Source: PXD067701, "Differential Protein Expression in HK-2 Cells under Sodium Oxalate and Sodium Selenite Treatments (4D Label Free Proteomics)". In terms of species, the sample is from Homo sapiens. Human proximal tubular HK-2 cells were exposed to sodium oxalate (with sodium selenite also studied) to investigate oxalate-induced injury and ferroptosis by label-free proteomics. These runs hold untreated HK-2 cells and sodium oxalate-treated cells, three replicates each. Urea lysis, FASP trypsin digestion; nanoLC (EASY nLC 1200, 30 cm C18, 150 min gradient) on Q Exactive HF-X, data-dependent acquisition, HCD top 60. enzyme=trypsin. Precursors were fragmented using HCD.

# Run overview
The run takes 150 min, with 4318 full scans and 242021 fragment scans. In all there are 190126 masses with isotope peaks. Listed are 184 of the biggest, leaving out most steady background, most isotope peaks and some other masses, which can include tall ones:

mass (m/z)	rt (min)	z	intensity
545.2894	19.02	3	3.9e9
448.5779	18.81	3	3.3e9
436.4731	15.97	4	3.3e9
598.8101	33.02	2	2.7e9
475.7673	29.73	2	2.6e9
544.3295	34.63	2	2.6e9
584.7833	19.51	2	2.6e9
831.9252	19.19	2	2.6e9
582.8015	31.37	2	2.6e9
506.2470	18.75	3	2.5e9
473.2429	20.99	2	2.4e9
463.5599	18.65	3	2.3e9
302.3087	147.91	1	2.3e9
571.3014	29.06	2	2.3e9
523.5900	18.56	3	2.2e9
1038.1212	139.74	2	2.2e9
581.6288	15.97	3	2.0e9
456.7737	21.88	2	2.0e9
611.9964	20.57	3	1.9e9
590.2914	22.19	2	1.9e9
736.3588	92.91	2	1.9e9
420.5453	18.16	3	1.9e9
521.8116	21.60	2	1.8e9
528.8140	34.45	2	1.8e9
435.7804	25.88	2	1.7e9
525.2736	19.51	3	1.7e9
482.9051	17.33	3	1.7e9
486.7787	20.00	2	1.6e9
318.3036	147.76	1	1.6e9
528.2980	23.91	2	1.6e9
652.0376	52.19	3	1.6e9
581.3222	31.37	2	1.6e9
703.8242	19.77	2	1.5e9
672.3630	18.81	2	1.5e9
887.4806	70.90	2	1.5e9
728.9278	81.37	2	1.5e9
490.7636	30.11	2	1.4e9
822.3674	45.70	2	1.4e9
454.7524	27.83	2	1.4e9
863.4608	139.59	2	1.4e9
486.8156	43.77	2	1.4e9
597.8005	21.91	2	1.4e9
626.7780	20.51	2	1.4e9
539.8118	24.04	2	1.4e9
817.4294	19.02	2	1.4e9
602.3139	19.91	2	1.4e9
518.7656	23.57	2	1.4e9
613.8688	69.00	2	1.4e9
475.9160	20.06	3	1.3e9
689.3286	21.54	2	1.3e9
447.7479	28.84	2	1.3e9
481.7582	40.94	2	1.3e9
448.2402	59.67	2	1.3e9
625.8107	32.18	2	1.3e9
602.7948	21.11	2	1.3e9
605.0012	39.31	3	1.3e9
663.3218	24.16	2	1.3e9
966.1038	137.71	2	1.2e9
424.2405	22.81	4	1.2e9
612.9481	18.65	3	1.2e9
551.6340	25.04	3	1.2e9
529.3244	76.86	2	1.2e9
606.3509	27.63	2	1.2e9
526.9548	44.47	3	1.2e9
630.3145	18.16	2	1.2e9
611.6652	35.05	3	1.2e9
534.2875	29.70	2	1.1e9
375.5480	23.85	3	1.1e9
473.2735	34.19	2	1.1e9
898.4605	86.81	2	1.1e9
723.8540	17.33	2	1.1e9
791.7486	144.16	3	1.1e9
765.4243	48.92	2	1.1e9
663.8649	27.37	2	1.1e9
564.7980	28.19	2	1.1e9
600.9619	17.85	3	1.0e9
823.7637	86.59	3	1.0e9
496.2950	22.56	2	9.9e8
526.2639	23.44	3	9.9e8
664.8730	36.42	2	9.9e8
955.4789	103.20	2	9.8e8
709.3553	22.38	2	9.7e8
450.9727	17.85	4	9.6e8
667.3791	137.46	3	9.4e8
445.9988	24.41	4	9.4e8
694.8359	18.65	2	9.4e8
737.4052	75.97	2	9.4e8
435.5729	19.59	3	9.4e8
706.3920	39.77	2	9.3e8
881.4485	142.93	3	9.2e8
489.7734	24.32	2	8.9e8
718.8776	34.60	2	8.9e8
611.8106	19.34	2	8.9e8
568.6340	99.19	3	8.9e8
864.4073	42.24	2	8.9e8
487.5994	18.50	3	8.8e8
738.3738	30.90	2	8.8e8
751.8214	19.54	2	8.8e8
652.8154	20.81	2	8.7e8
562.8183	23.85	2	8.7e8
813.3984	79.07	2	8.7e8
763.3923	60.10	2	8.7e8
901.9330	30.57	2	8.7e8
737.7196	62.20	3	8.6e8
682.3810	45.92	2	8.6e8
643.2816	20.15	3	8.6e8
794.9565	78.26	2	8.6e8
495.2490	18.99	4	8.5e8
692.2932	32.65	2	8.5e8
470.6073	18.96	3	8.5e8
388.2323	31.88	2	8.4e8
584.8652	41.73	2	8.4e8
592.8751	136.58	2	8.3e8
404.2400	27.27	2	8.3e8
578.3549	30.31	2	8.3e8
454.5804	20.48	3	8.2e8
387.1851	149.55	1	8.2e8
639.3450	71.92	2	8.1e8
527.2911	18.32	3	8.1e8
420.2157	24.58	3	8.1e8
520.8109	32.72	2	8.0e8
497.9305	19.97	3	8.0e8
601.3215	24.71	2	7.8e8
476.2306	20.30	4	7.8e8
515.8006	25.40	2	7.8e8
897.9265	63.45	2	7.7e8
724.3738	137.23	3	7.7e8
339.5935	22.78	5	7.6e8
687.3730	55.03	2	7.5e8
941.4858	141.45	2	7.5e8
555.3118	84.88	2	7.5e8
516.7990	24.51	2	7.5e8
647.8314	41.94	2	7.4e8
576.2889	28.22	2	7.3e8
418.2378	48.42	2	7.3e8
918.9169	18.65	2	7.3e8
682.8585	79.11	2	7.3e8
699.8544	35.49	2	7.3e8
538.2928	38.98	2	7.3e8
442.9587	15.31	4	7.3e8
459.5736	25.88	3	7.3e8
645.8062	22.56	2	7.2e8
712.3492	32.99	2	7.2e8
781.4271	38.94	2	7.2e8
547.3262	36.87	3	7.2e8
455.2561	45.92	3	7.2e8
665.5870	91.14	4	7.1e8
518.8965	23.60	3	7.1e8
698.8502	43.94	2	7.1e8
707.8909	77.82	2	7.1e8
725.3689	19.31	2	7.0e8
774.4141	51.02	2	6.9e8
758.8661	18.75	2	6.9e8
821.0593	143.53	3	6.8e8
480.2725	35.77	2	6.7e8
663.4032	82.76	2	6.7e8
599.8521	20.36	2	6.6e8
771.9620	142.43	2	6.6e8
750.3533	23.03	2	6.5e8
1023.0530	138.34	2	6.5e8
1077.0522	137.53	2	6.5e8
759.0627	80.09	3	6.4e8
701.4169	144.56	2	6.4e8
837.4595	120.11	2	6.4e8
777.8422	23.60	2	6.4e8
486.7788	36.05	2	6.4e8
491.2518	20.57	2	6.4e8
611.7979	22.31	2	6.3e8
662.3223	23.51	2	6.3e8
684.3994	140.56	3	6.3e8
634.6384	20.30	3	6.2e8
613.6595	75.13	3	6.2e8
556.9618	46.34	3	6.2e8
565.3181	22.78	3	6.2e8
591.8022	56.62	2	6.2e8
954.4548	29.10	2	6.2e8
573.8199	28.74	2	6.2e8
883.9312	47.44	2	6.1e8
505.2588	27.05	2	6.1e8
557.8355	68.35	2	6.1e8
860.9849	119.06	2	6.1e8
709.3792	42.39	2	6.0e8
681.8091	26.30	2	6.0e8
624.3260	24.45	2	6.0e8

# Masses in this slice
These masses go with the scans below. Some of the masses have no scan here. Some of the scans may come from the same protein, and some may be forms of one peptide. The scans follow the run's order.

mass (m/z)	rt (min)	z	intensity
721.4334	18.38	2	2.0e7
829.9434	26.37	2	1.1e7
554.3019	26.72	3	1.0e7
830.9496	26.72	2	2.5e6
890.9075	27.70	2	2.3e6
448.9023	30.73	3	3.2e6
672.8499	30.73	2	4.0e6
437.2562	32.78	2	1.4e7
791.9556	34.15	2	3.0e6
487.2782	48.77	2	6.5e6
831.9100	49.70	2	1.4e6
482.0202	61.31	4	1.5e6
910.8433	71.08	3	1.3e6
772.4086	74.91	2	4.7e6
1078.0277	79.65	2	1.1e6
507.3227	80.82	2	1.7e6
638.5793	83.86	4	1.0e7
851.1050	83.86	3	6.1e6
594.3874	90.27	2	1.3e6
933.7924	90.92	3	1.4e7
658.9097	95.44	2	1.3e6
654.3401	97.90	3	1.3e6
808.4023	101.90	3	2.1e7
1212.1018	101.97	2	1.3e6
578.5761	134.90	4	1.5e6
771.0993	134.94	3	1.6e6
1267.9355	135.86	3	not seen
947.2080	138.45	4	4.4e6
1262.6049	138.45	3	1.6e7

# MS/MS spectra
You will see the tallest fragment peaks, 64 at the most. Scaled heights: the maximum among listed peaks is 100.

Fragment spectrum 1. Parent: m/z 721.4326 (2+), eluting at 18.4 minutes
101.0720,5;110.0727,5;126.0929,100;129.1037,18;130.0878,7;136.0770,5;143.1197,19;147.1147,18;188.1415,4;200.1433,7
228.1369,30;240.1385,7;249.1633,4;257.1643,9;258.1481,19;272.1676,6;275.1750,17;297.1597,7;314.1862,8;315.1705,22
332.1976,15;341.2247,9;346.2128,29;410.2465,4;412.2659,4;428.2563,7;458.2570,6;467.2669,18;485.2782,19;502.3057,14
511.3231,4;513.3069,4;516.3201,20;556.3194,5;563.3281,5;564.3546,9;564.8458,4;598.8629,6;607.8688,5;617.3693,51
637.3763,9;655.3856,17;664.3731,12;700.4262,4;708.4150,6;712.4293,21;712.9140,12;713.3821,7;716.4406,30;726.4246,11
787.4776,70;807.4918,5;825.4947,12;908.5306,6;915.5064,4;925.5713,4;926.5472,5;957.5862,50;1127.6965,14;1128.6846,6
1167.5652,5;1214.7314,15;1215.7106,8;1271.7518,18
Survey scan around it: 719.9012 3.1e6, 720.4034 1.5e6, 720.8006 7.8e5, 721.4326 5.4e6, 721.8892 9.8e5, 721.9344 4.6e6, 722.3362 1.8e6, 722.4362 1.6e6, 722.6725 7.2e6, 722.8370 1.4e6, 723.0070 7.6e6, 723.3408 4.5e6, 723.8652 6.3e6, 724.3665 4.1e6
Peak identities:
y1 +K	147.1147
y12	1214.7314
y12^2+	607.8688
y13 +G	1271.7518
b3 +VAG	228.1369
b4 +I	341.2247
b6 +TA	513.3069
y1-H2O	129.1037
y1-NH3	130.0878
y6-NH3	655.3856
y12-H2O^2+	598.8629
a2	143.1197
a3	200.1433
precursor-H2O^2+	712.4293
precursor-NH3^2+	712.9140
ISG-H2O internal	240.1385
ISG internal	258.1481
Candidate: VAGITAISGKPGDKK - 0.30; alternatively anything else - 0.70
From: Calpastatin (CAST, P20810), if the peptide is right

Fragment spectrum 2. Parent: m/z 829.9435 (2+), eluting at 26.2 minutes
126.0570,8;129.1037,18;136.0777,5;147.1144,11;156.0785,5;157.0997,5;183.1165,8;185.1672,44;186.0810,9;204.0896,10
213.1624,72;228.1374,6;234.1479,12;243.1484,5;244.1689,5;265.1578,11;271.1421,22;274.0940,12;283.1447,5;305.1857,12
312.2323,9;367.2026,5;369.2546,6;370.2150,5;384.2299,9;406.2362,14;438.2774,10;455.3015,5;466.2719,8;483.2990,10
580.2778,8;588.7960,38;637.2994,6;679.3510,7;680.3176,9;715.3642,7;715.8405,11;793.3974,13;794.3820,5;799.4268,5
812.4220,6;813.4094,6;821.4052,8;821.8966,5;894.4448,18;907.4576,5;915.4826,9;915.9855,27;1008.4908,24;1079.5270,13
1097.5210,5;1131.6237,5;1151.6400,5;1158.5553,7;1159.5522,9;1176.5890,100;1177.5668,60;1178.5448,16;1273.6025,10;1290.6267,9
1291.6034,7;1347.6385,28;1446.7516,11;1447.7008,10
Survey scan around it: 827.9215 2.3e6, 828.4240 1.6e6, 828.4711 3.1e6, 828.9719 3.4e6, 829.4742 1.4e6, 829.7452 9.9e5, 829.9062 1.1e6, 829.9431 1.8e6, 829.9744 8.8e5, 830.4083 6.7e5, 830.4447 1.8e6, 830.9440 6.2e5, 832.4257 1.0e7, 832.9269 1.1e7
Peak identities:
y1 +K	147.1144
y2 +S	234.1479
y3 +A	305.1857
y4 +T	406.2362
y6 +C(+57.02)L	679.3510
y7 +N	793.3974
y8 +T	894.4448
y9 +N	1008.4908
y10 +A	1079.5270
y11 +P	1176.5890
y11^2+	588.7960
y12 +N	1290.6267
y13 +G	1347.6385
b2 +IV	213.1624
b3 +V	312.2323
b4 +G	369.2546
b5 +N	483.2990
y1-H2O	129.1037
y11-NH3	1159.5522
y11-NH3^2+	580.2778
y12-NH3	1273.6025
y12-NH3^2+	637.2994
b5-NH3	466.2719
a2	185.1672
a5	455.3015
VG internal	157.0997
VGN internal	271.1421
NPA internal	283.1447
VVGN internal	370.2150
Candidate: IVVGNPANTNC(+57.02)LTASK - 0.99
From: Malate dehydrogenase, cytoplasmic (MDH1, P40925)

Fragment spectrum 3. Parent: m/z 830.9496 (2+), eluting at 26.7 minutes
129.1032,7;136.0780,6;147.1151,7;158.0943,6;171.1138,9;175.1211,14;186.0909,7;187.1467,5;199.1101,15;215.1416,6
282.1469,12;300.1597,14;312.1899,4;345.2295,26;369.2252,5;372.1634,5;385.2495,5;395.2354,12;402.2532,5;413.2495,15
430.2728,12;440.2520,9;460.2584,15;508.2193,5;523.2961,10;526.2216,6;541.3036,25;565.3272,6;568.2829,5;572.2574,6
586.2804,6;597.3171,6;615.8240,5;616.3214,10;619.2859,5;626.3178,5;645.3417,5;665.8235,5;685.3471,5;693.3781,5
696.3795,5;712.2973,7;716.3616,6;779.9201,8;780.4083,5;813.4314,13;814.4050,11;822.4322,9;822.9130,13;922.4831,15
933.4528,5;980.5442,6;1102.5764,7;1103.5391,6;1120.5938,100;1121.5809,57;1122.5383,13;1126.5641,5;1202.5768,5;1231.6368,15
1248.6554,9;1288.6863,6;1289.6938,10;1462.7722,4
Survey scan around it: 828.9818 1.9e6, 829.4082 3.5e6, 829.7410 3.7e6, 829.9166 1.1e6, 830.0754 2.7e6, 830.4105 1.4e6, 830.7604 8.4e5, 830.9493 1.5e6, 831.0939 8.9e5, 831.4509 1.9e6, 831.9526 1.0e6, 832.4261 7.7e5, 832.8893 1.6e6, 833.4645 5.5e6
Peak identities:
y1 +R	175.1211
y3 +GL	345.2295
y4 +N(+0.98)	460.2584
y5 +H	597.3171
y6 +V	696.3795
y8 +PE	922.4831
y10 +PT	1120.5938
y11 +Q	1248.6554
y13 +TL	1462.7722
b2 +TP	199.1101
b3 +T	300.1597
b4 +L	413.2495
b5 +Q	541.3036
y1-NH3	158.0943
y10-H2O	1102.5764
y11-NH3	1231.6368
y11-H2O^2+	615.8240
y11-NH3^2+	616.3214
b3-H2O	282.1469
b4-H2O	395.2354
b5-H2O	523.2961
a2	171.1138
a4	385.2495
precursor-NH3^2+	822.4322
TL-CO internal	187.1467
TL internal	215.1416
Candidate: TPTLQPTPEVHN(+0.98)GLR - 0.99
From: Zinc finger CCCH domain-containing protein 11A (ZC3H11A, O75152) (or a close relative)

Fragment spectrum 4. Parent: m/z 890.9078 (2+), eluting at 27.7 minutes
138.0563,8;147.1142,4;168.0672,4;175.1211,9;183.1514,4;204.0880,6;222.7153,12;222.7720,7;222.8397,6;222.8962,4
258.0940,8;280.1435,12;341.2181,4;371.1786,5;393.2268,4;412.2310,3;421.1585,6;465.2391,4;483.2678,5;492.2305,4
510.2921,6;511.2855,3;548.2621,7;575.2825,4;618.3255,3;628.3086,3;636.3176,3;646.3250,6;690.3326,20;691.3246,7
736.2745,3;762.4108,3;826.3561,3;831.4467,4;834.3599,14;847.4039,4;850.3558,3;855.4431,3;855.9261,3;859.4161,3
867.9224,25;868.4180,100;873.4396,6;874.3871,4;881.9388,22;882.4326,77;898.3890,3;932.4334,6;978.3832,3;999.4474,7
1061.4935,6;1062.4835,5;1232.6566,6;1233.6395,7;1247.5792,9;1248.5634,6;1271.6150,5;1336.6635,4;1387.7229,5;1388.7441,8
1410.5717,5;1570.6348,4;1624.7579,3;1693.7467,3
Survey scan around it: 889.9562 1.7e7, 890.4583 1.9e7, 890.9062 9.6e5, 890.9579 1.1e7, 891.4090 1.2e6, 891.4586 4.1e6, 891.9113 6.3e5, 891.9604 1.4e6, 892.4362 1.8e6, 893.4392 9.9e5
Peak identities:
y1 +K	147.1142
y4 +GC(+57.02)Q	492.2305
y6 +PT	690.3326
y8 +NQ	932.4334
y13^2+	834.3599
b3 +IPC(+57.02)	371.1786
a2	183.1514
Candidate: IPC(+57.02)YWENQPTGC(+57.02)QK - 0.90
From: Zinc finger CCCH domain-containing protein 11A (ZC3H11A, O75152) (or a close relative)

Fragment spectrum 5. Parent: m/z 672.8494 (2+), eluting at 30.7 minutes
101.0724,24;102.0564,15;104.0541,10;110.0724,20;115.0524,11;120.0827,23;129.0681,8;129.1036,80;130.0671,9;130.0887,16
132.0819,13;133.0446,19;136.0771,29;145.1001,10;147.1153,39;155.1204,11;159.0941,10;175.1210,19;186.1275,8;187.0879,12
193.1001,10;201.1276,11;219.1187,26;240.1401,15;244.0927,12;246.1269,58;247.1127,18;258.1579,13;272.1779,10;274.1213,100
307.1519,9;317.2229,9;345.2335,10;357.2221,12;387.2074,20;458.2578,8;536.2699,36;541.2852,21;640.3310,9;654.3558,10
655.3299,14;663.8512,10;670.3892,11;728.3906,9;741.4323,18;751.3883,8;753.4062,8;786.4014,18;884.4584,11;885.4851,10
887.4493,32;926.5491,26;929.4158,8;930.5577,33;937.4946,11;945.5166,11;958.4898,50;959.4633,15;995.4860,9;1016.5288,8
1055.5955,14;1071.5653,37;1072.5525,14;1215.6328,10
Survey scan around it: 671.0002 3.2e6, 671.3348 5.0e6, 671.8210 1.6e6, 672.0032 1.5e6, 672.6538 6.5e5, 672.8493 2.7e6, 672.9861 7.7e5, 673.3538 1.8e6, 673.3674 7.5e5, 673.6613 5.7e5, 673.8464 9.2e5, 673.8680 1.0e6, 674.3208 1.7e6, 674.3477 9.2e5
Peak identities:
y1 +K	147.1153
y7	786.4014
y8 +T	887.4493
y9 +A	958.4898
y10 +L	1071.5653
b2 +SW	274.1213
b3 +L	387.2074
y1-H2O	129.1036
y1-NH3	130.0887
b5-H2O	541.2852
a2	246.1269
M immonium	104.0541
H immonium	110.0724
W immonium	159.0941
Candidate: SWLATLHGSNMK - 0.85; alternatively anything else - 0.15
From: Cytochrome c oxidase subunit 1 (MT-CO1, P00395)

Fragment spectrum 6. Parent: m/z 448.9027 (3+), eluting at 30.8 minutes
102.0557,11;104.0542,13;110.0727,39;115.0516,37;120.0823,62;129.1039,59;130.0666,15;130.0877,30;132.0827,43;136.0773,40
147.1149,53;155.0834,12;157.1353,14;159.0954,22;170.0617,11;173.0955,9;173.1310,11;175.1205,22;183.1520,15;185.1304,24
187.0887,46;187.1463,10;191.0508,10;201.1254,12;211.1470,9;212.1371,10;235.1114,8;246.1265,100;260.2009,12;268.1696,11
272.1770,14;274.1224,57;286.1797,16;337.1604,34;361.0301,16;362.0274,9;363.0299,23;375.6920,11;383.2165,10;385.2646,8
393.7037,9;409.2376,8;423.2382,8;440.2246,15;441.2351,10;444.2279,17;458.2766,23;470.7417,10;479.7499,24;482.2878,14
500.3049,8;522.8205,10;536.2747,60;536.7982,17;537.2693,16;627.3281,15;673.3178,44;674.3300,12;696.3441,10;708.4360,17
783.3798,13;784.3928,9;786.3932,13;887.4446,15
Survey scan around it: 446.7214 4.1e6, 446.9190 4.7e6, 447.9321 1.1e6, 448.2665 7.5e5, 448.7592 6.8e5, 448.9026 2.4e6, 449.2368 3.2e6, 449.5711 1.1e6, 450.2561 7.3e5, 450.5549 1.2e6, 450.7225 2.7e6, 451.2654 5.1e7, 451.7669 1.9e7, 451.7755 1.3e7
The same neutral mass as scan 5, at another charge and at about the same time. The peaks in common include that scan's b2, y1, y7 and y8.
Peak identities:
y1 +K	147.1149
y6	673.3178
y6^2+	337.1604
y7 +L	786.3932
y7^2+	393.7037
y8 +T	887.4446
y8^2+	444.2279
y9^2+ +A	479.7499
y10^2+ +L	536.2747
b2 +SW	274.1224
y1-H2O	129.1039
y1-NH3	130.0877
y9-H2O^2+	470.7417
b4-H2O	440.2246
a2	246.1265
LAT-H2O internal	268.1696
LAT internal	286.1797
ATLH internal	423.2382
M immonium	104.0542
H immonium	110.0727
W immonium	159.0954
Candidate: SWLATLHGSNMK - 0.99
From: Cytochrome c oxidase subunit 1 (MT-CO1, P00395)

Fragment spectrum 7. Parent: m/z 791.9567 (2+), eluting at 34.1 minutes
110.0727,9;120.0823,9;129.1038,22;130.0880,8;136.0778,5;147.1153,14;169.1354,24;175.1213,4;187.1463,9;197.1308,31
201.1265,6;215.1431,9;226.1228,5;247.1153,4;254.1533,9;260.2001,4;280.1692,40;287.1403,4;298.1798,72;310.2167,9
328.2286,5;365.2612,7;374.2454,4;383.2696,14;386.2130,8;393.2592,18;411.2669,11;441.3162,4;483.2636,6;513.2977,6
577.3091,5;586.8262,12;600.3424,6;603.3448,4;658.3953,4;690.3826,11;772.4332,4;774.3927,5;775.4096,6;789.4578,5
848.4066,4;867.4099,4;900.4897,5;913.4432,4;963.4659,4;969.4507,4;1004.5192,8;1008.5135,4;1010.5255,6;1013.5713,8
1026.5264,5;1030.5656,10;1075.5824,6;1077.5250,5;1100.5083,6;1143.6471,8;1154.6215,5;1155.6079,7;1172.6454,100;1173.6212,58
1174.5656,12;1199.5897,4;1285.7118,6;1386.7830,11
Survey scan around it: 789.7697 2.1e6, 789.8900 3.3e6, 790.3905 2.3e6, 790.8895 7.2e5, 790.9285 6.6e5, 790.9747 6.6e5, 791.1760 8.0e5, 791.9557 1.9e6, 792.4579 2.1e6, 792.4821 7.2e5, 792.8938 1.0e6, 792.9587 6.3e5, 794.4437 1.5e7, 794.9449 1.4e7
Peak identities:
y1 +K	147.1153
y2 +L	260.2001
y3 +N	374.2454
y5 +TQ	603.3448
y6 +S	690.3826
y7 +V	789.4578
y10 +ASQ	1075.5824
y11 +P	1172.6454
y11^2+	586.8262
y12 +I	1285.7118
y13 +T	1386.7830
b2 +PV	197.1308
b3 +T	298.1798
b4 +I	411.2669
y1-H2O	129.1038
y1-NH3	130.0880
y7-NH3	772.4332
y8-NH3	900.4897
y11-H2O	1154.6215
y11-NH3	1155.6079
b3-H2O	280.1692
b4-H2O	393.2592
a2	169.1354
a4	383.2696
TI-CO internal	187.1463
VT internal	201.1265
TI internal	215.1431
ASQ internal	287.1403
PASQV internal	483.2636
Candidate: PVTIPASQVSTQNLK - 0.99
From: Cordon-bleu protein-like 1 (COBLL1, Q53SF7)

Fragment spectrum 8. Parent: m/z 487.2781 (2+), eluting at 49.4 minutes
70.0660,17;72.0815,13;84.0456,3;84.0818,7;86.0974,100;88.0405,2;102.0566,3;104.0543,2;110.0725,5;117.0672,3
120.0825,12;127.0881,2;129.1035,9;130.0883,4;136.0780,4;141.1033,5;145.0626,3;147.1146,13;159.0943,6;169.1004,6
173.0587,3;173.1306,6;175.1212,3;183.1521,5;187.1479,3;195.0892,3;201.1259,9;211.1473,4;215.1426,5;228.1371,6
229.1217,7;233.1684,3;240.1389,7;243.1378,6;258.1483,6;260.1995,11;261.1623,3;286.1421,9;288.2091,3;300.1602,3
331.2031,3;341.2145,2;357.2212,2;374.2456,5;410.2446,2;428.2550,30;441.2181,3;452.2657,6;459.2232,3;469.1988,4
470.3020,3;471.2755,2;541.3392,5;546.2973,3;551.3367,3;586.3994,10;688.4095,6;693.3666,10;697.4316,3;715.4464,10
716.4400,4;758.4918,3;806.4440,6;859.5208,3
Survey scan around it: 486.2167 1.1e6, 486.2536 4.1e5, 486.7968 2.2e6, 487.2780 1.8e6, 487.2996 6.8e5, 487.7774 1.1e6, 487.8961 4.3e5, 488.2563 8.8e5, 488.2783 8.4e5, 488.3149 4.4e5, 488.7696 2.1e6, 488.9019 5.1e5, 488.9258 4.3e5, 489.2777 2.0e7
Peak identities:
y1 +K	147.1146
y3 +PS	331.2031
y4 +P	428.2550
y5 +L	541.3392
y6 +F	688.4095
b2 +DG	173.0587
b3 +L	286.1421
b5 +FL	546.2973
y1-H2O	129.1035
y1-NH3	130.0883
y4-H2O	410.2446
a1	88.0405
a2	145.0626
a3	258.1483
LP-CO internal	183.1521
LP internal	211.1473
LF-CO internal	233.1684
LF internal	261.1623
LFL internal	374.2456
P immonium	70.0660
K-NH3 immonium	84.0818
L/I immonium	86.0974
F immonium	120.0825
Candidate: DGLFLPPSK - 0.99
From: Zinc finger CCCH domain-containing protein 11A (ZC3H11A, O75152) (or a close relative)

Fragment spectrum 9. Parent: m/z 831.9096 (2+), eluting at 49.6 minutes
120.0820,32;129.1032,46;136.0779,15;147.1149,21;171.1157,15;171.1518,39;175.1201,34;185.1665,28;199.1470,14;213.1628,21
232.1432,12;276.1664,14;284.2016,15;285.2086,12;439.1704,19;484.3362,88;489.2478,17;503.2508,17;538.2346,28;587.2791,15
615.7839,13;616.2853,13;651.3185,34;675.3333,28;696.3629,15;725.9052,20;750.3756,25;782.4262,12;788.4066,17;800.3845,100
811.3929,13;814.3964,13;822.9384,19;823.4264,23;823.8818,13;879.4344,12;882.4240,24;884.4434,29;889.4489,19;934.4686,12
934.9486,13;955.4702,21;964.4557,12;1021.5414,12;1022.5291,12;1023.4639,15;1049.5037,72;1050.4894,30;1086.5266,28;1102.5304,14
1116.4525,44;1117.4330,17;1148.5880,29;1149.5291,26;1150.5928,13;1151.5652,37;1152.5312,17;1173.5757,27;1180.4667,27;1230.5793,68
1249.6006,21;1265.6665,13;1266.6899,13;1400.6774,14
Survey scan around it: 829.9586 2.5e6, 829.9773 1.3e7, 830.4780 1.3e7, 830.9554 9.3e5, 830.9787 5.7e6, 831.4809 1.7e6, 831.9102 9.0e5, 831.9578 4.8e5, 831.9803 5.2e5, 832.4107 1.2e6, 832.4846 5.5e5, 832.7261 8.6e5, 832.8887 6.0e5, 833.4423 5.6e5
Peak identities:
y1 +R	175.1201
y2 +G	232.1432
y4 +QE	489.2478
y5 +W	675.3333
y6 +L	788.4066
y7 +T	889.4489
y8 +C(+57.02)	1049.5037
y9 +V	1148.5880
y10 +T	1249.6006
b2 +IG	171.1157
Candidate: IGNETVC(+57.02)TLWQEGR - 0.50; alternatively LGNETVC(+57.02)TLWQEGR - 0.50
From: Zinc finger CCCH domain-containing protein 11A (ZC3H11A, O75152) (or a close relative)

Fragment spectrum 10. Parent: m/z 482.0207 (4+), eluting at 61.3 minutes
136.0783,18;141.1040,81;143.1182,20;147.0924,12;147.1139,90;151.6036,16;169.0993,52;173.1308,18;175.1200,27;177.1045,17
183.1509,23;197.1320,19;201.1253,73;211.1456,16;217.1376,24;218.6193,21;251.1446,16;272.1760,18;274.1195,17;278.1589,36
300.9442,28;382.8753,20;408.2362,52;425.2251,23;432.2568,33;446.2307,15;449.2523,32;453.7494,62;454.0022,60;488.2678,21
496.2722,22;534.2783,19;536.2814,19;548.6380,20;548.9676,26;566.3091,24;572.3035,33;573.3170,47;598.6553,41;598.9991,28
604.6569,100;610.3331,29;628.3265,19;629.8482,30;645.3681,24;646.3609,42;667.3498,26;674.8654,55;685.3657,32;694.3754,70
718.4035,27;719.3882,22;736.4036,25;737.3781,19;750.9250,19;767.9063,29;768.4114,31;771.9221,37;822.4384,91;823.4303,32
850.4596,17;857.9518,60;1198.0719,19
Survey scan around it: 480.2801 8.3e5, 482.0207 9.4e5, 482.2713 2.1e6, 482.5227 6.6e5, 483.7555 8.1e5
Peak identities:
y1 +K	147.1139
y2 +M	278.1589
y3 +F	425.2251
y5 +IE	667.3498
y11^2+	674.8654
y13^2+ +GH	771.9221
y14^2+ +T	822.4384
y14^3+	548.6380
y15^2+ +A	857.9518
y15^3+	572.3035
y16^3+ +P	604.6569
b2 +IP	211.1456
b12^2+	629.8482
b14^2+ +IE	750.9250
y9-NH3^2+	566.3091
a2	183.1509
y14^3+ 13C	548.9676
Candidate: IPATGHSLRPLDIEFMK - 0.98
From: Septin-9 (SEPTIN9, Q9UHD8)

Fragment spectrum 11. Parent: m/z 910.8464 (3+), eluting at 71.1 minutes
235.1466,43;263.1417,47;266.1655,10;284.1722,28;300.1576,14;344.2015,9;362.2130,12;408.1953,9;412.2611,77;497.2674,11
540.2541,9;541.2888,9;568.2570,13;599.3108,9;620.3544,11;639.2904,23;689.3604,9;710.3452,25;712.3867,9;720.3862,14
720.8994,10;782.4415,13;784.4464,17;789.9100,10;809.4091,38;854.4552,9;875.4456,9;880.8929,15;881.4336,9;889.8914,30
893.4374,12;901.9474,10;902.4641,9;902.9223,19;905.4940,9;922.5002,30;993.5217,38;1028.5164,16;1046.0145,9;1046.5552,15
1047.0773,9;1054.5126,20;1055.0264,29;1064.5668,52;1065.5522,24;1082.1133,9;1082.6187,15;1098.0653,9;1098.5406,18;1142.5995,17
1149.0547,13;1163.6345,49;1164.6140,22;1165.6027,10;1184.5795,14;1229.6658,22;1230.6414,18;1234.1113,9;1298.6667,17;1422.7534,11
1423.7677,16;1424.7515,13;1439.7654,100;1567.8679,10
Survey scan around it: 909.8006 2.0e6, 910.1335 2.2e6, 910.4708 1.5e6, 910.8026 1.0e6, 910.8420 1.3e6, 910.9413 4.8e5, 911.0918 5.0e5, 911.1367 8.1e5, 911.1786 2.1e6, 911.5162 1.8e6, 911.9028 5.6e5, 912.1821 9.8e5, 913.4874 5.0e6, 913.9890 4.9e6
Peak identities:
y4	412.2611
y5 +E	541.2888
y7 +LQ	782.4415
y11	1142.5995
y14 +PLS	1439.7654
y14^2+	720.3862
y15 +K	1567.8679
y15^2+	784.4464
y22^2+	1082.1133
b3 +AVE	300.1576
b5 +MH	568.2570
b6 +A	639.2904
b8 +AV	809.4091
b10 +IA	993.5217
b10^2+	497.2674
b11 +A	1064.5668
b12 +V	1163.6345
y14-NH3	1422.7534
b11-H2O	1046.5552
y22^2+ 13C	1082.6187
y14-NH3 13C	1423.7677
Candidate: AVEMHAAVIAAVKPLSSSSVLQEPPAK - 0.90
From: Zinc finger CCCH domain-containing protein 11A (ZC3H11A, O75152)

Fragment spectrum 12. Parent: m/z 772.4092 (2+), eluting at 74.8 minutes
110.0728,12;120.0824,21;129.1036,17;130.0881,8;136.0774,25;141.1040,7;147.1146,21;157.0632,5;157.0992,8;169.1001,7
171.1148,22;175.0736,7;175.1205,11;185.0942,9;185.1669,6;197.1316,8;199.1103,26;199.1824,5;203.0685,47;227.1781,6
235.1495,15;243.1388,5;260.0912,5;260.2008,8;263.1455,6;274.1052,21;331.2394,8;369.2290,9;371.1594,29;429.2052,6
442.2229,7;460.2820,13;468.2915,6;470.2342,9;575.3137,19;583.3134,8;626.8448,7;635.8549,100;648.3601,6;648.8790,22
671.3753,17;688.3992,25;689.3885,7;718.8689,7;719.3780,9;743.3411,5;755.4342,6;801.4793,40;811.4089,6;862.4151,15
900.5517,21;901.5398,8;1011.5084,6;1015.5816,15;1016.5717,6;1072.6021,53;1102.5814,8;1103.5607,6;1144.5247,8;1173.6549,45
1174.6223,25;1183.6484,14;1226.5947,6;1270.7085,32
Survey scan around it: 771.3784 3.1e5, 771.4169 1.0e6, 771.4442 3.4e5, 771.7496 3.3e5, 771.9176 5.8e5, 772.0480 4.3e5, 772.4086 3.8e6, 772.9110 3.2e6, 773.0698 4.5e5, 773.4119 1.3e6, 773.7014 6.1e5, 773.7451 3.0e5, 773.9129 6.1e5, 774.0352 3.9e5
Peak identities:
y1 +K	147.1146
y2 +L	260.2008
y3 +A	331.2394
y4 +E	460.2820
y5 +D	575.3137
y6 +L	688.3992
y7 +L	801.4793
y8 +V	900.5517
y9 +D	1015.5816
y10 +G	1072.6021
y11 +T	1173.6549
y12 +P	1270.7085
y12^2+	635.8549
y13^2+ +A	671.3753
b2 +SD	203.0685
b3 +A	274.1052
b4 +P	371.1594
b8	743.3411
y1-H2O	129.1036
y1-NH3	130.0881
y12-H2O^2+	626.8448
a2	175.0736
AP-CO internal	141.1040
AP internal	169.1001
PT-CO internal	171.1148
PT internal	199.1103
LL-CO internal	199.1824
LL internal	227.1781
LDEA internal	429.2052
PTGDV internal	470.2342
PTGDVL internal	583.3134
Candidate: SDAPTGDVLLDEALK - 0.99
From: Golgi phosphoprotein 3 (GOLPH3, Q9H4A6)

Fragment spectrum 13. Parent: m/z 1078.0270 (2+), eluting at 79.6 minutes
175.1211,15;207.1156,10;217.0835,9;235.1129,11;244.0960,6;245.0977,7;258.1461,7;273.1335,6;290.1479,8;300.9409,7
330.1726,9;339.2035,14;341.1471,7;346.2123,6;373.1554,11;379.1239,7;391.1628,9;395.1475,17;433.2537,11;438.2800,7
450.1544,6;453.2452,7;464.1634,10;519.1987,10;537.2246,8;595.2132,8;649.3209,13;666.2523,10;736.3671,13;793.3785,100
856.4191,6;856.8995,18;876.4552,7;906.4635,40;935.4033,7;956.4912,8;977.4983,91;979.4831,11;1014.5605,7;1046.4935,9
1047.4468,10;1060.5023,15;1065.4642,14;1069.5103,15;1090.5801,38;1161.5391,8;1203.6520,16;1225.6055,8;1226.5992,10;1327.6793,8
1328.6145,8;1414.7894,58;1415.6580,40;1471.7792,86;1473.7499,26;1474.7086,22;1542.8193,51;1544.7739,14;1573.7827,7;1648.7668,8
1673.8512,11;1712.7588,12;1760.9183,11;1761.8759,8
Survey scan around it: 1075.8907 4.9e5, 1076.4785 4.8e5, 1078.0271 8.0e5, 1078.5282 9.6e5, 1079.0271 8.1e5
Peak identities:
y3 +AQK	346.2123
y6 +SES	649.3209
y7 +S	736.3671
y8 +G	793.3785
y9 +I	906.4635
y10 +A	977.4983
y11 +I	1090.5801
y12 +L	1203.6520
y14 +PN	1414.7894
y15 +G	1471.7792
y16 +A	1542.8193
y17 +M	1673.8512
y18 +S	1760.9183
b2 +SF	235.1129
b3 +C(+57.02)	395.1475
b10	1065.4642
y2-NH3	258.1461
b4-H2O	464.1634
b5-H2O	595.2132
b6-H2O	666.2523
b10-H2O	1047.4468
b11-NH3	1161.5391
a2	207.1156
precursor-NH3^2+	1069.5103
SE internal	217.0835
C(+57.02)SMA internal	450.1544
Candidate: SFC(+57.02)SMAGPNLIAIGSSESAQK - 0.99
From: N(G),N(G)-dimethylarginine dimethylaminohydrolase 1 (DDAH1, O94760)

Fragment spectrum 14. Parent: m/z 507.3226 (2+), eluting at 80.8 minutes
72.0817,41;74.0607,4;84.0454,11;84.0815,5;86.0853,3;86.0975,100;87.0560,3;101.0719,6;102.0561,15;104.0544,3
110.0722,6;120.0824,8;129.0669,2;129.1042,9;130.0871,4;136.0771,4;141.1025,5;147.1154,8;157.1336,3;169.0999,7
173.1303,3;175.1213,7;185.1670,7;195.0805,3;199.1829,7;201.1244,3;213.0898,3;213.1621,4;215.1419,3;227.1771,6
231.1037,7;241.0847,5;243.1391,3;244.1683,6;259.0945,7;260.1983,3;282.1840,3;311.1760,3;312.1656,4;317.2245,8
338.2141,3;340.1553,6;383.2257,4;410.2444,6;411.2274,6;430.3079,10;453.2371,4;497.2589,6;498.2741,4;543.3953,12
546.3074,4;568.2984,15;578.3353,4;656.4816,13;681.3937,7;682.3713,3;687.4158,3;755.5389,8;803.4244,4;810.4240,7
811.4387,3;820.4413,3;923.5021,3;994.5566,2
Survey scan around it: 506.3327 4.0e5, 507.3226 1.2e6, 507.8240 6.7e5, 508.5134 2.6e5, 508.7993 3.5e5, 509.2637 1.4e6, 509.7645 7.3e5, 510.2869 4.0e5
Peak identities:
y1 +K	147.1154
y2 +L	260.1983
y3 +G	317.2245
y4 +L	430.3079
y5 +L	543.3953
y6 +L	656.4816
y7 +V	755.5389
b2 +EE	259.0945
y1-H2O	129.1042
y1-NH3	130.0871
b2-H2O	241.0847
b3-H2O	340.1553
b4-H2O	453.2371
a1	102.0561
a2	231.1037
VL-CO internal	185.1670
LL-CO internal	199.1829
VL internal	213.1621
LL internal	227.1771
V immonium	72.0817
E-H2O immonium	84.0454
K-NH3 immonium	84.0815
L/I immonium	86.0975
Candidate: EEVLLLGLK - 0.99
From: Golgi phosphoprotein 3 (GOLPH3, Q9H4A6) (or a close relative)

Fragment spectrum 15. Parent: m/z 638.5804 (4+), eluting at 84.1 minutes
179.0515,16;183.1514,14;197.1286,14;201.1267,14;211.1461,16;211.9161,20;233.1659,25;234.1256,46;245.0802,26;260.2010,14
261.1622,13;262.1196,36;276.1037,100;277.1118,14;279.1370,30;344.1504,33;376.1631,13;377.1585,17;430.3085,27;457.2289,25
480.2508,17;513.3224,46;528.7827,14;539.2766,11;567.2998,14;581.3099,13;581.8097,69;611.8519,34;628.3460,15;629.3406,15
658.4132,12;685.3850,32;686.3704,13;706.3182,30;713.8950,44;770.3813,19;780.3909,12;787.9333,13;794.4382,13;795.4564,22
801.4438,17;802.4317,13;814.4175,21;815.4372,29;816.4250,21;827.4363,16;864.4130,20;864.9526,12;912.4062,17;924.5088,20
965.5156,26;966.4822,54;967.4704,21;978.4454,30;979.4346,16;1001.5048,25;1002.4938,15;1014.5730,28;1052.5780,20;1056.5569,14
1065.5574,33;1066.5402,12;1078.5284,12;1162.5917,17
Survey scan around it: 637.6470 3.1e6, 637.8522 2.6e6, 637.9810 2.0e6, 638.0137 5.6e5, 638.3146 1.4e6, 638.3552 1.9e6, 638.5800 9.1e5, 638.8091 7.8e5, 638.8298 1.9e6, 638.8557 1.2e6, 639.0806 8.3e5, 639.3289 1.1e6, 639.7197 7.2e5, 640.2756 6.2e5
Peak identities:
y2 +IK	260.2010
y4 +LG	430.3085
y6 +ID	658.4132
y7 +H	795.4564
y8 +E	924.5088
y9 +Q	1052.5780
y11^2+ +GI	611.8519
y12^2+ +F	685.3850
y13^2+ +G	713.8950
y21^3+	770.3813
b6	706.3182
b9 +TGN	978.4454
GFG internal	262.1196
NNF internal	376.1631
Candidate: KNNFSDTGNFGFGIQEHIDLGIK - 0.99
From: Large ribosomal subunit protein uL5 (RPL11, P62913)

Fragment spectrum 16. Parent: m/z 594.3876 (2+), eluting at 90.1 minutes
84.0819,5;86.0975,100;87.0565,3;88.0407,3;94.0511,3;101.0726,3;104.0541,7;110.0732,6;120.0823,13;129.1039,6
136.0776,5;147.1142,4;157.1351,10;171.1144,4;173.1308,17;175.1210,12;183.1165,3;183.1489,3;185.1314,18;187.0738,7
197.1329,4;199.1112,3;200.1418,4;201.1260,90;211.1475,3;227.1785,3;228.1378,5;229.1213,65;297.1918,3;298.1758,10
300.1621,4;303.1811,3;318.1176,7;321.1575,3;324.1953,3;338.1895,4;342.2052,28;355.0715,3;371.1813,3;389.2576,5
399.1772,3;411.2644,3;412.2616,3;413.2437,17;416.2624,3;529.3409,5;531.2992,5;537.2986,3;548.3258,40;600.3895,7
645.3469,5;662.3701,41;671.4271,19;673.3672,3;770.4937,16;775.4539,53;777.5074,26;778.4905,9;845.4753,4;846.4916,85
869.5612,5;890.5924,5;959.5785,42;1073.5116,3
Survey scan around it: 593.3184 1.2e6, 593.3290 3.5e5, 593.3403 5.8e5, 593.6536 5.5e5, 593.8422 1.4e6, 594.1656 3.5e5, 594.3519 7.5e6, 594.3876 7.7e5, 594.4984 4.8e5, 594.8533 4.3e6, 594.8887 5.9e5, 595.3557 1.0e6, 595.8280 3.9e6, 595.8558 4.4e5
Peak identities: -
Candidate: no reliable match

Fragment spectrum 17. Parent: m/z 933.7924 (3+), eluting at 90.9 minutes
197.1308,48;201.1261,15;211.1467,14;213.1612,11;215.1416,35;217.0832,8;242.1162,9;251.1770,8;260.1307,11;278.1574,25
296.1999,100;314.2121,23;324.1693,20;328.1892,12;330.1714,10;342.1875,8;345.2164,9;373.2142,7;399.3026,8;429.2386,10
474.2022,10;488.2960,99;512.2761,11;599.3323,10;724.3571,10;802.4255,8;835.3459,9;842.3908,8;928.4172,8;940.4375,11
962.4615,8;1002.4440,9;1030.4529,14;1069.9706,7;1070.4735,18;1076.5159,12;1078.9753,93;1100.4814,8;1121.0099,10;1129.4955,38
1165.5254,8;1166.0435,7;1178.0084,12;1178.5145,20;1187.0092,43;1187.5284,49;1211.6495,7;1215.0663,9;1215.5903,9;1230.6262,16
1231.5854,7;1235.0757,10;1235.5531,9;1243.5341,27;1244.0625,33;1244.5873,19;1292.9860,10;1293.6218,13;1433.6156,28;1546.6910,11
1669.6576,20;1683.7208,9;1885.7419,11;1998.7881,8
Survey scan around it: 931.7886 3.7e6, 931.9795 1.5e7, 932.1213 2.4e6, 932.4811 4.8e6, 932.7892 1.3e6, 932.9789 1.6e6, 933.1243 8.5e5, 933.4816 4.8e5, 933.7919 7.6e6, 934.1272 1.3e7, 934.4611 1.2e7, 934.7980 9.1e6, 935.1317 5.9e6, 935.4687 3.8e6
Peak identities:
y2 +MK	278.1574
y4 +PI	488.2960
y6 +WQ	802.4255
y7 +C(+57.02)	962.4615
y8 +N	1076.5159
y11 +NNE	1433.6156
y12 +I	1546.6910
y13^2+ +H	842.3908
y15^2+ +GD	928.4172
y17^2+ +GF	1030.4529
y18^2+ +P	1078.9753
y19^2+ +T	1129.4955
y20^2+ +D	1187.0092
b2 +LT	215.1416
b3 +V	314.2121
y5-NH3	599.3323
y9-H2O	1187.5284
y18-H2O^2+	1069.9706
y18-NH3^2+	1070.4735
y19-NH3^2+	1121.0099
y20-H2O^2+	1178.0084
y20-NH3^2+	1178.5145
y21-NH3^2+	1235.0757
b2-H2O	197.1308
b3-H2O	296.1999
VI internal	213.1612
DT internal	217.0832
VID internal	328.1892
PIM internal	342.1875
PGFGD internal	474.2022
Candidate: LTVIDTPGFGDHINNENC(+57.02)WQPIMK - 0.99
From: Septin-9 (SEPTIN9, Q9UHD8)

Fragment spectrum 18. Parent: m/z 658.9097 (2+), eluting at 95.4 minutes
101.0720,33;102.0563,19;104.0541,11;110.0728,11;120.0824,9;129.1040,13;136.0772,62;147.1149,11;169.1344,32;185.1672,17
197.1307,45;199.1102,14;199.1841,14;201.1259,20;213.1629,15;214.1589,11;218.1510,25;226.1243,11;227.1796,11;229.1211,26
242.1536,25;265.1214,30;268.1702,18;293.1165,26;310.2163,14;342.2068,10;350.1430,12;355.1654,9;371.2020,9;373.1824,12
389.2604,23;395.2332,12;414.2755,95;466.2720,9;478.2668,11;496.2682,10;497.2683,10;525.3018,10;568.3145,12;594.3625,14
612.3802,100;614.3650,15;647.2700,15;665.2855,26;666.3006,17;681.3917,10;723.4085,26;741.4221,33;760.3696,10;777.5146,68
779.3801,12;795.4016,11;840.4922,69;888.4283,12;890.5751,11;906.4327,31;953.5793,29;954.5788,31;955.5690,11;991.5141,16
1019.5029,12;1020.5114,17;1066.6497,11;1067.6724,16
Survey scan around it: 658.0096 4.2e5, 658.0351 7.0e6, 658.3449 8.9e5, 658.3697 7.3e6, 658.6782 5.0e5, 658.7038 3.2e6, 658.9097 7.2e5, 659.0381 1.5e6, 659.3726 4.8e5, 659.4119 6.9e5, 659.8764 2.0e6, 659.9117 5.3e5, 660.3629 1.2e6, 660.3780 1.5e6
Peak identities:
y7^2+	389.2604
y8 +L	890.5751
a1	102.0563
Candidate: ETPVLPPVLVPR - 0.45; alternatively TSRIAGLAVSLTK - 0.10; alternatively anything else - 0.45
From: Mothers against decapentaplegic homolog 3 (SMAD3, P84022) (or a close relative), if the peptide is right

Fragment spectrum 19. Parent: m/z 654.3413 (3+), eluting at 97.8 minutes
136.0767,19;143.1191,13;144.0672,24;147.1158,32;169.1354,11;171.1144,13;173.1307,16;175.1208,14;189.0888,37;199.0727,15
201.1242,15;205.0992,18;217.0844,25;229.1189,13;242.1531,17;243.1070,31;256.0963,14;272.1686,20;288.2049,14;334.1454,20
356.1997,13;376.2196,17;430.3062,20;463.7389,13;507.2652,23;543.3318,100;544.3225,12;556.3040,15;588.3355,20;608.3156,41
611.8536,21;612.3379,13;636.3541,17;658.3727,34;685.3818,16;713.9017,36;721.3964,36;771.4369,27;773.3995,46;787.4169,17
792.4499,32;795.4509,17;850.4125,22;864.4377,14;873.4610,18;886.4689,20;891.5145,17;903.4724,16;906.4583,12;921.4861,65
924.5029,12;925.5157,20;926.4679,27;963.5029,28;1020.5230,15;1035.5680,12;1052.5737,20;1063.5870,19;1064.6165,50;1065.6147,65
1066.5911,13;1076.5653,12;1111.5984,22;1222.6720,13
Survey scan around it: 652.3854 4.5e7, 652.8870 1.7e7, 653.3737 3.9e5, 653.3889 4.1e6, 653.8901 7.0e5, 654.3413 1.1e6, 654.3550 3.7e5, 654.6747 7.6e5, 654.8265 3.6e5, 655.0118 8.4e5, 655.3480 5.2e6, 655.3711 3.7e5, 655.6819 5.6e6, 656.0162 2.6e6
Relative to scan 15, this peptide measures about 590.29 Da lighter. Shared peaks include that scan's y4, y8, y9, y11^2+, y12^2+ and y13^2+.
Peak identities:
y1 +K	147.1158
y4 +LGI	430.3062
y8	924.5029
y9 +Q	1052.5737
y11 +GI	1222.6720
y11^2+	611.8536
y12^2+ +F	685.3818
y13^2+ +G	713.9017
y14^2+ +F	787.4169
b2 +DT	217.0844
y9-NH3	1035.5680
y16-NH3^2+	864.4377
b2-H2O	199.0727
b3-H2O	256.0963
a2	189.0888
Candidate: DTGNFGFGIQEHIDLGIK - 0.90
From: Large ribosomal subunit protein uL5 (RPL11, P62913)

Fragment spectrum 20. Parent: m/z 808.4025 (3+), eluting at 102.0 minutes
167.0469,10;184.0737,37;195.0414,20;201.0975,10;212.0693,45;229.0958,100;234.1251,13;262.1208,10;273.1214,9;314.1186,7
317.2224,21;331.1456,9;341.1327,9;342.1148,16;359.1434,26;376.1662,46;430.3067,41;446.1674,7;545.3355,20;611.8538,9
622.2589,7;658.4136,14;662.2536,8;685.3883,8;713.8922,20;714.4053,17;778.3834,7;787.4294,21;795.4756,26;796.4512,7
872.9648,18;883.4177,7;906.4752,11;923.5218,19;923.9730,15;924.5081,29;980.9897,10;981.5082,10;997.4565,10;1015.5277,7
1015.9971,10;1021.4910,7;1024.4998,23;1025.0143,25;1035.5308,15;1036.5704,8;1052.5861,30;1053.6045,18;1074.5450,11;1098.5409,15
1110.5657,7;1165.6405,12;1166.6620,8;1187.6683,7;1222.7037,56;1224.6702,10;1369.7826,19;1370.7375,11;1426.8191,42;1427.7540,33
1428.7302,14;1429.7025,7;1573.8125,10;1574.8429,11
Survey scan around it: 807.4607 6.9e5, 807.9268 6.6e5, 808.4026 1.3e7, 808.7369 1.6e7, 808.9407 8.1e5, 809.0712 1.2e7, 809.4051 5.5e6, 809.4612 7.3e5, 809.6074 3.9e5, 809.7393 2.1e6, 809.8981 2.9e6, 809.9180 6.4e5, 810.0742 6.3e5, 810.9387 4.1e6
Against scan 15, this peptide measures about 128.11 Da lighter. Shared peaks include that scan's y4, y6, y8, y9, y11^2+, y12^2+ and y13^2+.
Peak identities:
y3 +GIK	317.2224
y4 +L	430.3067
y5 +D	545.3355
y6 +I	658.4136
y7 +H	795.4756
y8 +E	924.5081
y9 +Q	1052.5861
y10 +I	1165.6405
y11 +G	1222.7037
y11^2+	611.8538
y12 +F	1369.7826
y12^2+	685.3883
y13^2+ +G	713.8922
y14 +F	1573.8125
y14^2+	787.4294
y16^2+ +GN	872.9648
y18^2+ +DT	980.9897
y19^2+ +S	1024.4998
b2 +NN	229.0958
b3 +F	376.1662
b18^2+	997.4565
y9-NH3	1035.5308
y19-H2O^2+	1015.5277
y19-NH3^2+	1015.9971
b2-NH3	212.0693
b3-NH3	359.1434
b4-NH3	446.1674
b6-NH3	662.2536
a2	201.0975
NF-CO internal	234.1251
NF internal	262.1208
TGN internal	273.1214
Candidate: NNFSDTGNFGFGIQEHIDLGIK - 0.99
From: Large ribosomal subunit protein uL5 (RPL11, P62913)

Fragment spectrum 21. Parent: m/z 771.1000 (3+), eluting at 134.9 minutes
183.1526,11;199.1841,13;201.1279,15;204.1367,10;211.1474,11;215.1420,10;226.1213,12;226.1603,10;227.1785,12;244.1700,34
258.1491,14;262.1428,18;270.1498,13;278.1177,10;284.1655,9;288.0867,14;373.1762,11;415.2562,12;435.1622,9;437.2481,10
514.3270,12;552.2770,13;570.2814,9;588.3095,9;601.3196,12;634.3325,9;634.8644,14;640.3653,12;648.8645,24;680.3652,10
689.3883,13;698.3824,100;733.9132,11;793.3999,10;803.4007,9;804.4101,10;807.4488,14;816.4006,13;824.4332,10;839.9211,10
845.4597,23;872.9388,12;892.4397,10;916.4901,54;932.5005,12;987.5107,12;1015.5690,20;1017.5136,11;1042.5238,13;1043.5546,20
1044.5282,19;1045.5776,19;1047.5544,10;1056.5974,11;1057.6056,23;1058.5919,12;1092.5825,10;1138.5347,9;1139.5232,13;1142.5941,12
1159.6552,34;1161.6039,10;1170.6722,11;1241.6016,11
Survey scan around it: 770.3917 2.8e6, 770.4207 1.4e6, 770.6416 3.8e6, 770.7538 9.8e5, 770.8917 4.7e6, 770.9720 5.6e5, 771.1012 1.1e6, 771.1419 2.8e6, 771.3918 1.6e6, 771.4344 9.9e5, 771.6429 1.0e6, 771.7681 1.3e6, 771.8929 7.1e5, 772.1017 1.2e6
Peak identities:
y2 +DK	262.1428
y5 +PLE	601.3196
y6 +P	698.3824
y8 +AF	916.4901
y18^2+	1043.5546
b10	1159.6552
b11^2+ +H	648.8645
b13^2+ +VA	733.9132
b14^2+ +F	807.4488
y3-H2O	373.1762
y6-H2O	680.3652
b12-H2O^2+	689.3883
Candidate: KPLFFDLALNHVAFPPLEDK - 0.90
From: Signal recognition particle subunit SRP68 (SRP68, Q9UHB9)

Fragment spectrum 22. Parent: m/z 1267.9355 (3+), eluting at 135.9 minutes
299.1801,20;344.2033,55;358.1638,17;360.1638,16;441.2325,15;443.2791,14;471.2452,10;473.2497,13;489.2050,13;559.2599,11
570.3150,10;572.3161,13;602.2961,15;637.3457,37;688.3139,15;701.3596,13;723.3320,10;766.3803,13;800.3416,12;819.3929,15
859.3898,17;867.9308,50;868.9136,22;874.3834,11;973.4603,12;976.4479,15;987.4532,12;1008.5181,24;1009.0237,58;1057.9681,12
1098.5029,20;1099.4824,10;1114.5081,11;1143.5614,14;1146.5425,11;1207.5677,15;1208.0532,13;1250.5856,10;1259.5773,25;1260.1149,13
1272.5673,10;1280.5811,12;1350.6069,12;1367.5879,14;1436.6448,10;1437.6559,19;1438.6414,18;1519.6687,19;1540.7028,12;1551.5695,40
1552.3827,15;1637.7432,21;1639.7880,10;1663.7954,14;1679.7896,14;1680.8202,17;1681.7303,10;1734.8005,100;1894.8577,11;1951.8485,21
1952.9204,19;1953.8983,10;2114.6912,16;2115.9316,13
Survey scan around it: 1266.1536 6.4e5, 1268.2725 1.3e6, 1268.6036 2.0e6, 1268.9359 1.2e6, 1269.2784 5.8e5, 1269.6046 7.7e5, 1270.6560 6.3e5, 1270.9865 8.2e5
Peak identities:
y5	637.3457
y6 +E	766.3803
y9 +TFE	1143.5614
y10 +H	1280.5811
y12 +PY	1540.7028
y13 +P	1637.7432
y13^2+	819.3929
y14 +P	1734.8005
y15 +C(+57.02)	1894.8577
y16 +G	1951.8485
y16^2+	976.4479
y17^2+ +Y	1057.9681
y18^2+ +L	1114.5081
y19^2+ +W	1207.5677
b3 +VLM	344.2033
b5 +VE	572.3161
b6 +E	701.3596
b11	1259.5773
y14-NH3^2+	859.3898
VEE internal	358.1638
MVEE internal	489.2050
Candidate: VLMVEEPSM(+15.99)NLEWLYGC(+57.02)PPPYHTFEEPVYMK - 0.98
From: Cytochrome c oxidase subunit 1 (MT-CO1, P00395)

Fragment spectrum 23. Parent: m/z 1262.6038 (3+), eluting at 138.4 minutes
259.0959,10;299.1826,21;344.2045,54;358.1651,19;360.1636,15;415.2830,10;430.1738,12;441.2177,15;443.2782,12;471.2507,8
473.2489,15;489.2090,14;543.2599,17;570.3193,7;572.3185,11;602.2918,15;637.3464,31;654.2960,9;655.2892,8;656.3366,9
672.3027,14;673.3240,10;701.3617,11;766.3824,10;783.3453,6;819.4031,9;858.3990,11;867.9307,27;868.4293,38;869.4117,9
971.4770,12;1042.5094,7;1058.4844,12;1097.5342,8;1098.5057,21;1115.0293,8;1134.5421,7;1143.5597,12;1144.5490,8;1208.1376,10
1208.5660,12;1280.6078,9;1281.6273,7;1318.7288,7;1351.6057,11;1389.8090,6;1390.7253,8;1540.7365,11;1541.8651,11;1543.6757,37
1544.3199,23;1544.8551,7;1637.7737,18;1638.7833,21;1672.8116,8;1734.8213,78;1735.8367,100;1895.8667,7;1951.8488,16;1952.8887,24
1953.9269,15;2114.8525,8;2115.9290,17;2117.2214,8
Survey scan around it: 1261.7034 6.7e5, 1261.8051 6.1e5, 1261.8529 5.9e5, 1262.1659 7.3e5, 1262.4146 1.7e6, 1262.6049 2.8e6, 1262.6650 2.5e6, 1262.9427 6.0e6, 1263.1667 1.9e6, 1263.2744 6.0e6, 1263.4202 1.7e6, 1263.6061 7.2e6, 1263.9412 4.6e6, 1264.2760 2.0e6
Compared with scan 22, this peptide measures about 16.00 Da lighter. The peaks in common include that scan's y6, y9, y10, y12, y13, y13^2+, y14 and y16.
Peak identities:
y3 +YMK	441.2177
y5 +PV	637.3464
y6 +E	766.3824
y8 +FE	1042.5094
y9 +T	1143.5597
y10 +H	1280.6078
y12 +PY	1540.7365
y13 +P	1637.7737
y13^2+	819.4031
y14 +P	1734.8213
y14^2+	867.9307
y16 +GC(+57.02)	1951.8488
b3 +VLM	344.2045
b4 +V	443.2782
b5 +E	572.3185
b6 +E	701.3617
VEE internal	358.1651
MVE internal	360.1636
LMVE internal	473.2489
MVEE internal	489.2090
NLEW internal	543.2599
y14^2+ 13C	868.4293
y13 13C	1638.7833
y14 13C	1735.8367
Candidate: VLMVEEPSMNLEWLYGC(+57.02)PPPYHTFEEPVYMK - 0.90
From: Cytochrome c oxidase subunit 1 (MT-CO1, P00395)

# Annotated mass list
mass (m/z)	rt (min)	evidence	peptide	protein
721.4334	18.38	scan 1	VAGITAISGKPGDKK (only a guess)	CAST, if the peptide is right
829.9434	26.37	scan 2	IVVGNPANTNC(+57.02)LTASK	MDH1
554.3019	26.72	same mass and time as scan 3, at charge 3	TPTLQPTPEVHN(+0.98)GLR	ZC3H11A (or a close relative)
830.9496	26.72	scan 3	TPTLQPTPEVHN(+0.98)GLR	ZC3H11A (or a close relative)
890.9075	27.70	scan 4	IPC(+57.02)YWENQPTGC(+57.02)QK	ZC3H11A (or a close relative)
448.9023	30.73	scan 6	SWLATLHGSNMK	MT-CO1
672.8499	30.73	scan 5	SWLATLHGSNMK	MT-CO1
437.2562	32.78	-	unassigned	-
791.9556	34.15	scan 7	PVTIPASQVSTQNLK	COBLL1
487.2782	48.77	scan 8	DGLFLPPSK	ZC3H11A (or a close relative)
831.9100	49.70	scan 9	IGNETVC(+57.02)TLWQEGR (I or L uncertain)	ZC3H11A (or a close relative)
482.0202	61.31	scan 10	IPATGHSLRPLDIEFMK	SEPTIN9
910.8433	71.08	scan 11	AVEMHAAVIAAVKPLSSSSVLQEPPAK	ZC3H11A
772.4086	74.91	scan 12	SDAPTGDVLLDEALK	GOLPH3
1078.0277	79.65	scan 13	SFC(+57.02)SMAGPNLIAIGSSESAQK	DDAH1
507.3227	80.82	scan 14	EEVLLLGLK	GOLPH3 (or a close relative)
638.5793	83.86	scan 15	KNNFSDTGNFGFGIQEHIDLGIK	RPL11
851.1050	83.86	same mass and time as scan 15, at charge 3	KNNFSDTGNFGFGIQEHIDLGIK	RPL11
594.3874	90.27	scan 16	unassigned	-
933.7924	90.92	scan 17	LTVIDTPGFGDHINNENC(+57.02)WQPIMK	SEPTIN9
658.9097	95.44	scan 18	ETPVLPPVLVPR (only a guess)	SMAD3 (or a close relative), if the peptide is right
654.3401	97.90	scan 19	DTGNFGFGIQEHIDLGIK	RPL11
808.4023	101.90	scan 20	NNFSDTGNFGFGIQEHIDLGIK	RPL11
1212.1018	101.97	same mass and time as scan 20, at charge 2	NNFSDTGNFGFGIQEHIDLGIK	RPL11
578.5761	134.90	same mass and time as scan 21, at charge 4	KPLFFDLALNHVAFPPLEDK	SRP68
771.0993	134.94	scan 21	KPLFFDLALNHVAFPPLEDK	SRP68
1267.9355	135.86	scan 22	VLMVEEPSM(+15.99)NLEWLYGC(+57.02)PPPYHTFEEPVYMK	MT-CO1
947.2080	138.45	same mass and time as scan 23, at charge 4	VLMVEEPSMNLEWLYGC(+57.02)PPPYHTFEEPVYMK	MT-CO1
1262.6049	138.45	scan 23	VLMVEEPSMNLEWLYGC(+57.02)PPPYHTFEEPVYMK	MT-CO1

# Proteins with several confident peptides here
- Scans 3, 4, 8, 9 and 11: 5 peptides of Zinc finger CCCH domain-containing protein 11A (ZC3H11A, O75152). These scans cover residues 31-44, 64-77, 91-99, 179-193 and 672-698 of its 810 residues. 4 of the peptides could also come from a close relative.
- Scans 5, 6, 22 and 23: 2 peptides of Cytochrome c oxidase subunit 1 (MT-CO1, P00395). These scans cover residues 322-333 and 482-512 of its 513 residues.
- Scans 10 and 17: 2 peptides of Septin-9 (SEPTIN9, Q9UHD8). These scans cover residues 358-381 and 415-431 of its 586 residues.
- Scans 12 and 14: 2 peptides of Golgi phosphoprotein 3 (GOLPH3, Q9H4A6). These scans cover residues 64-72 and 124-138 of its 298 residues. 1 of the peptides could also come from a close relative.
- Scans 15, 19 and 20: 3 peptides of Large ribosomal subunit protein uL5 (RPL11, P62913). These scans cover residues 96-118 of its 178 residues.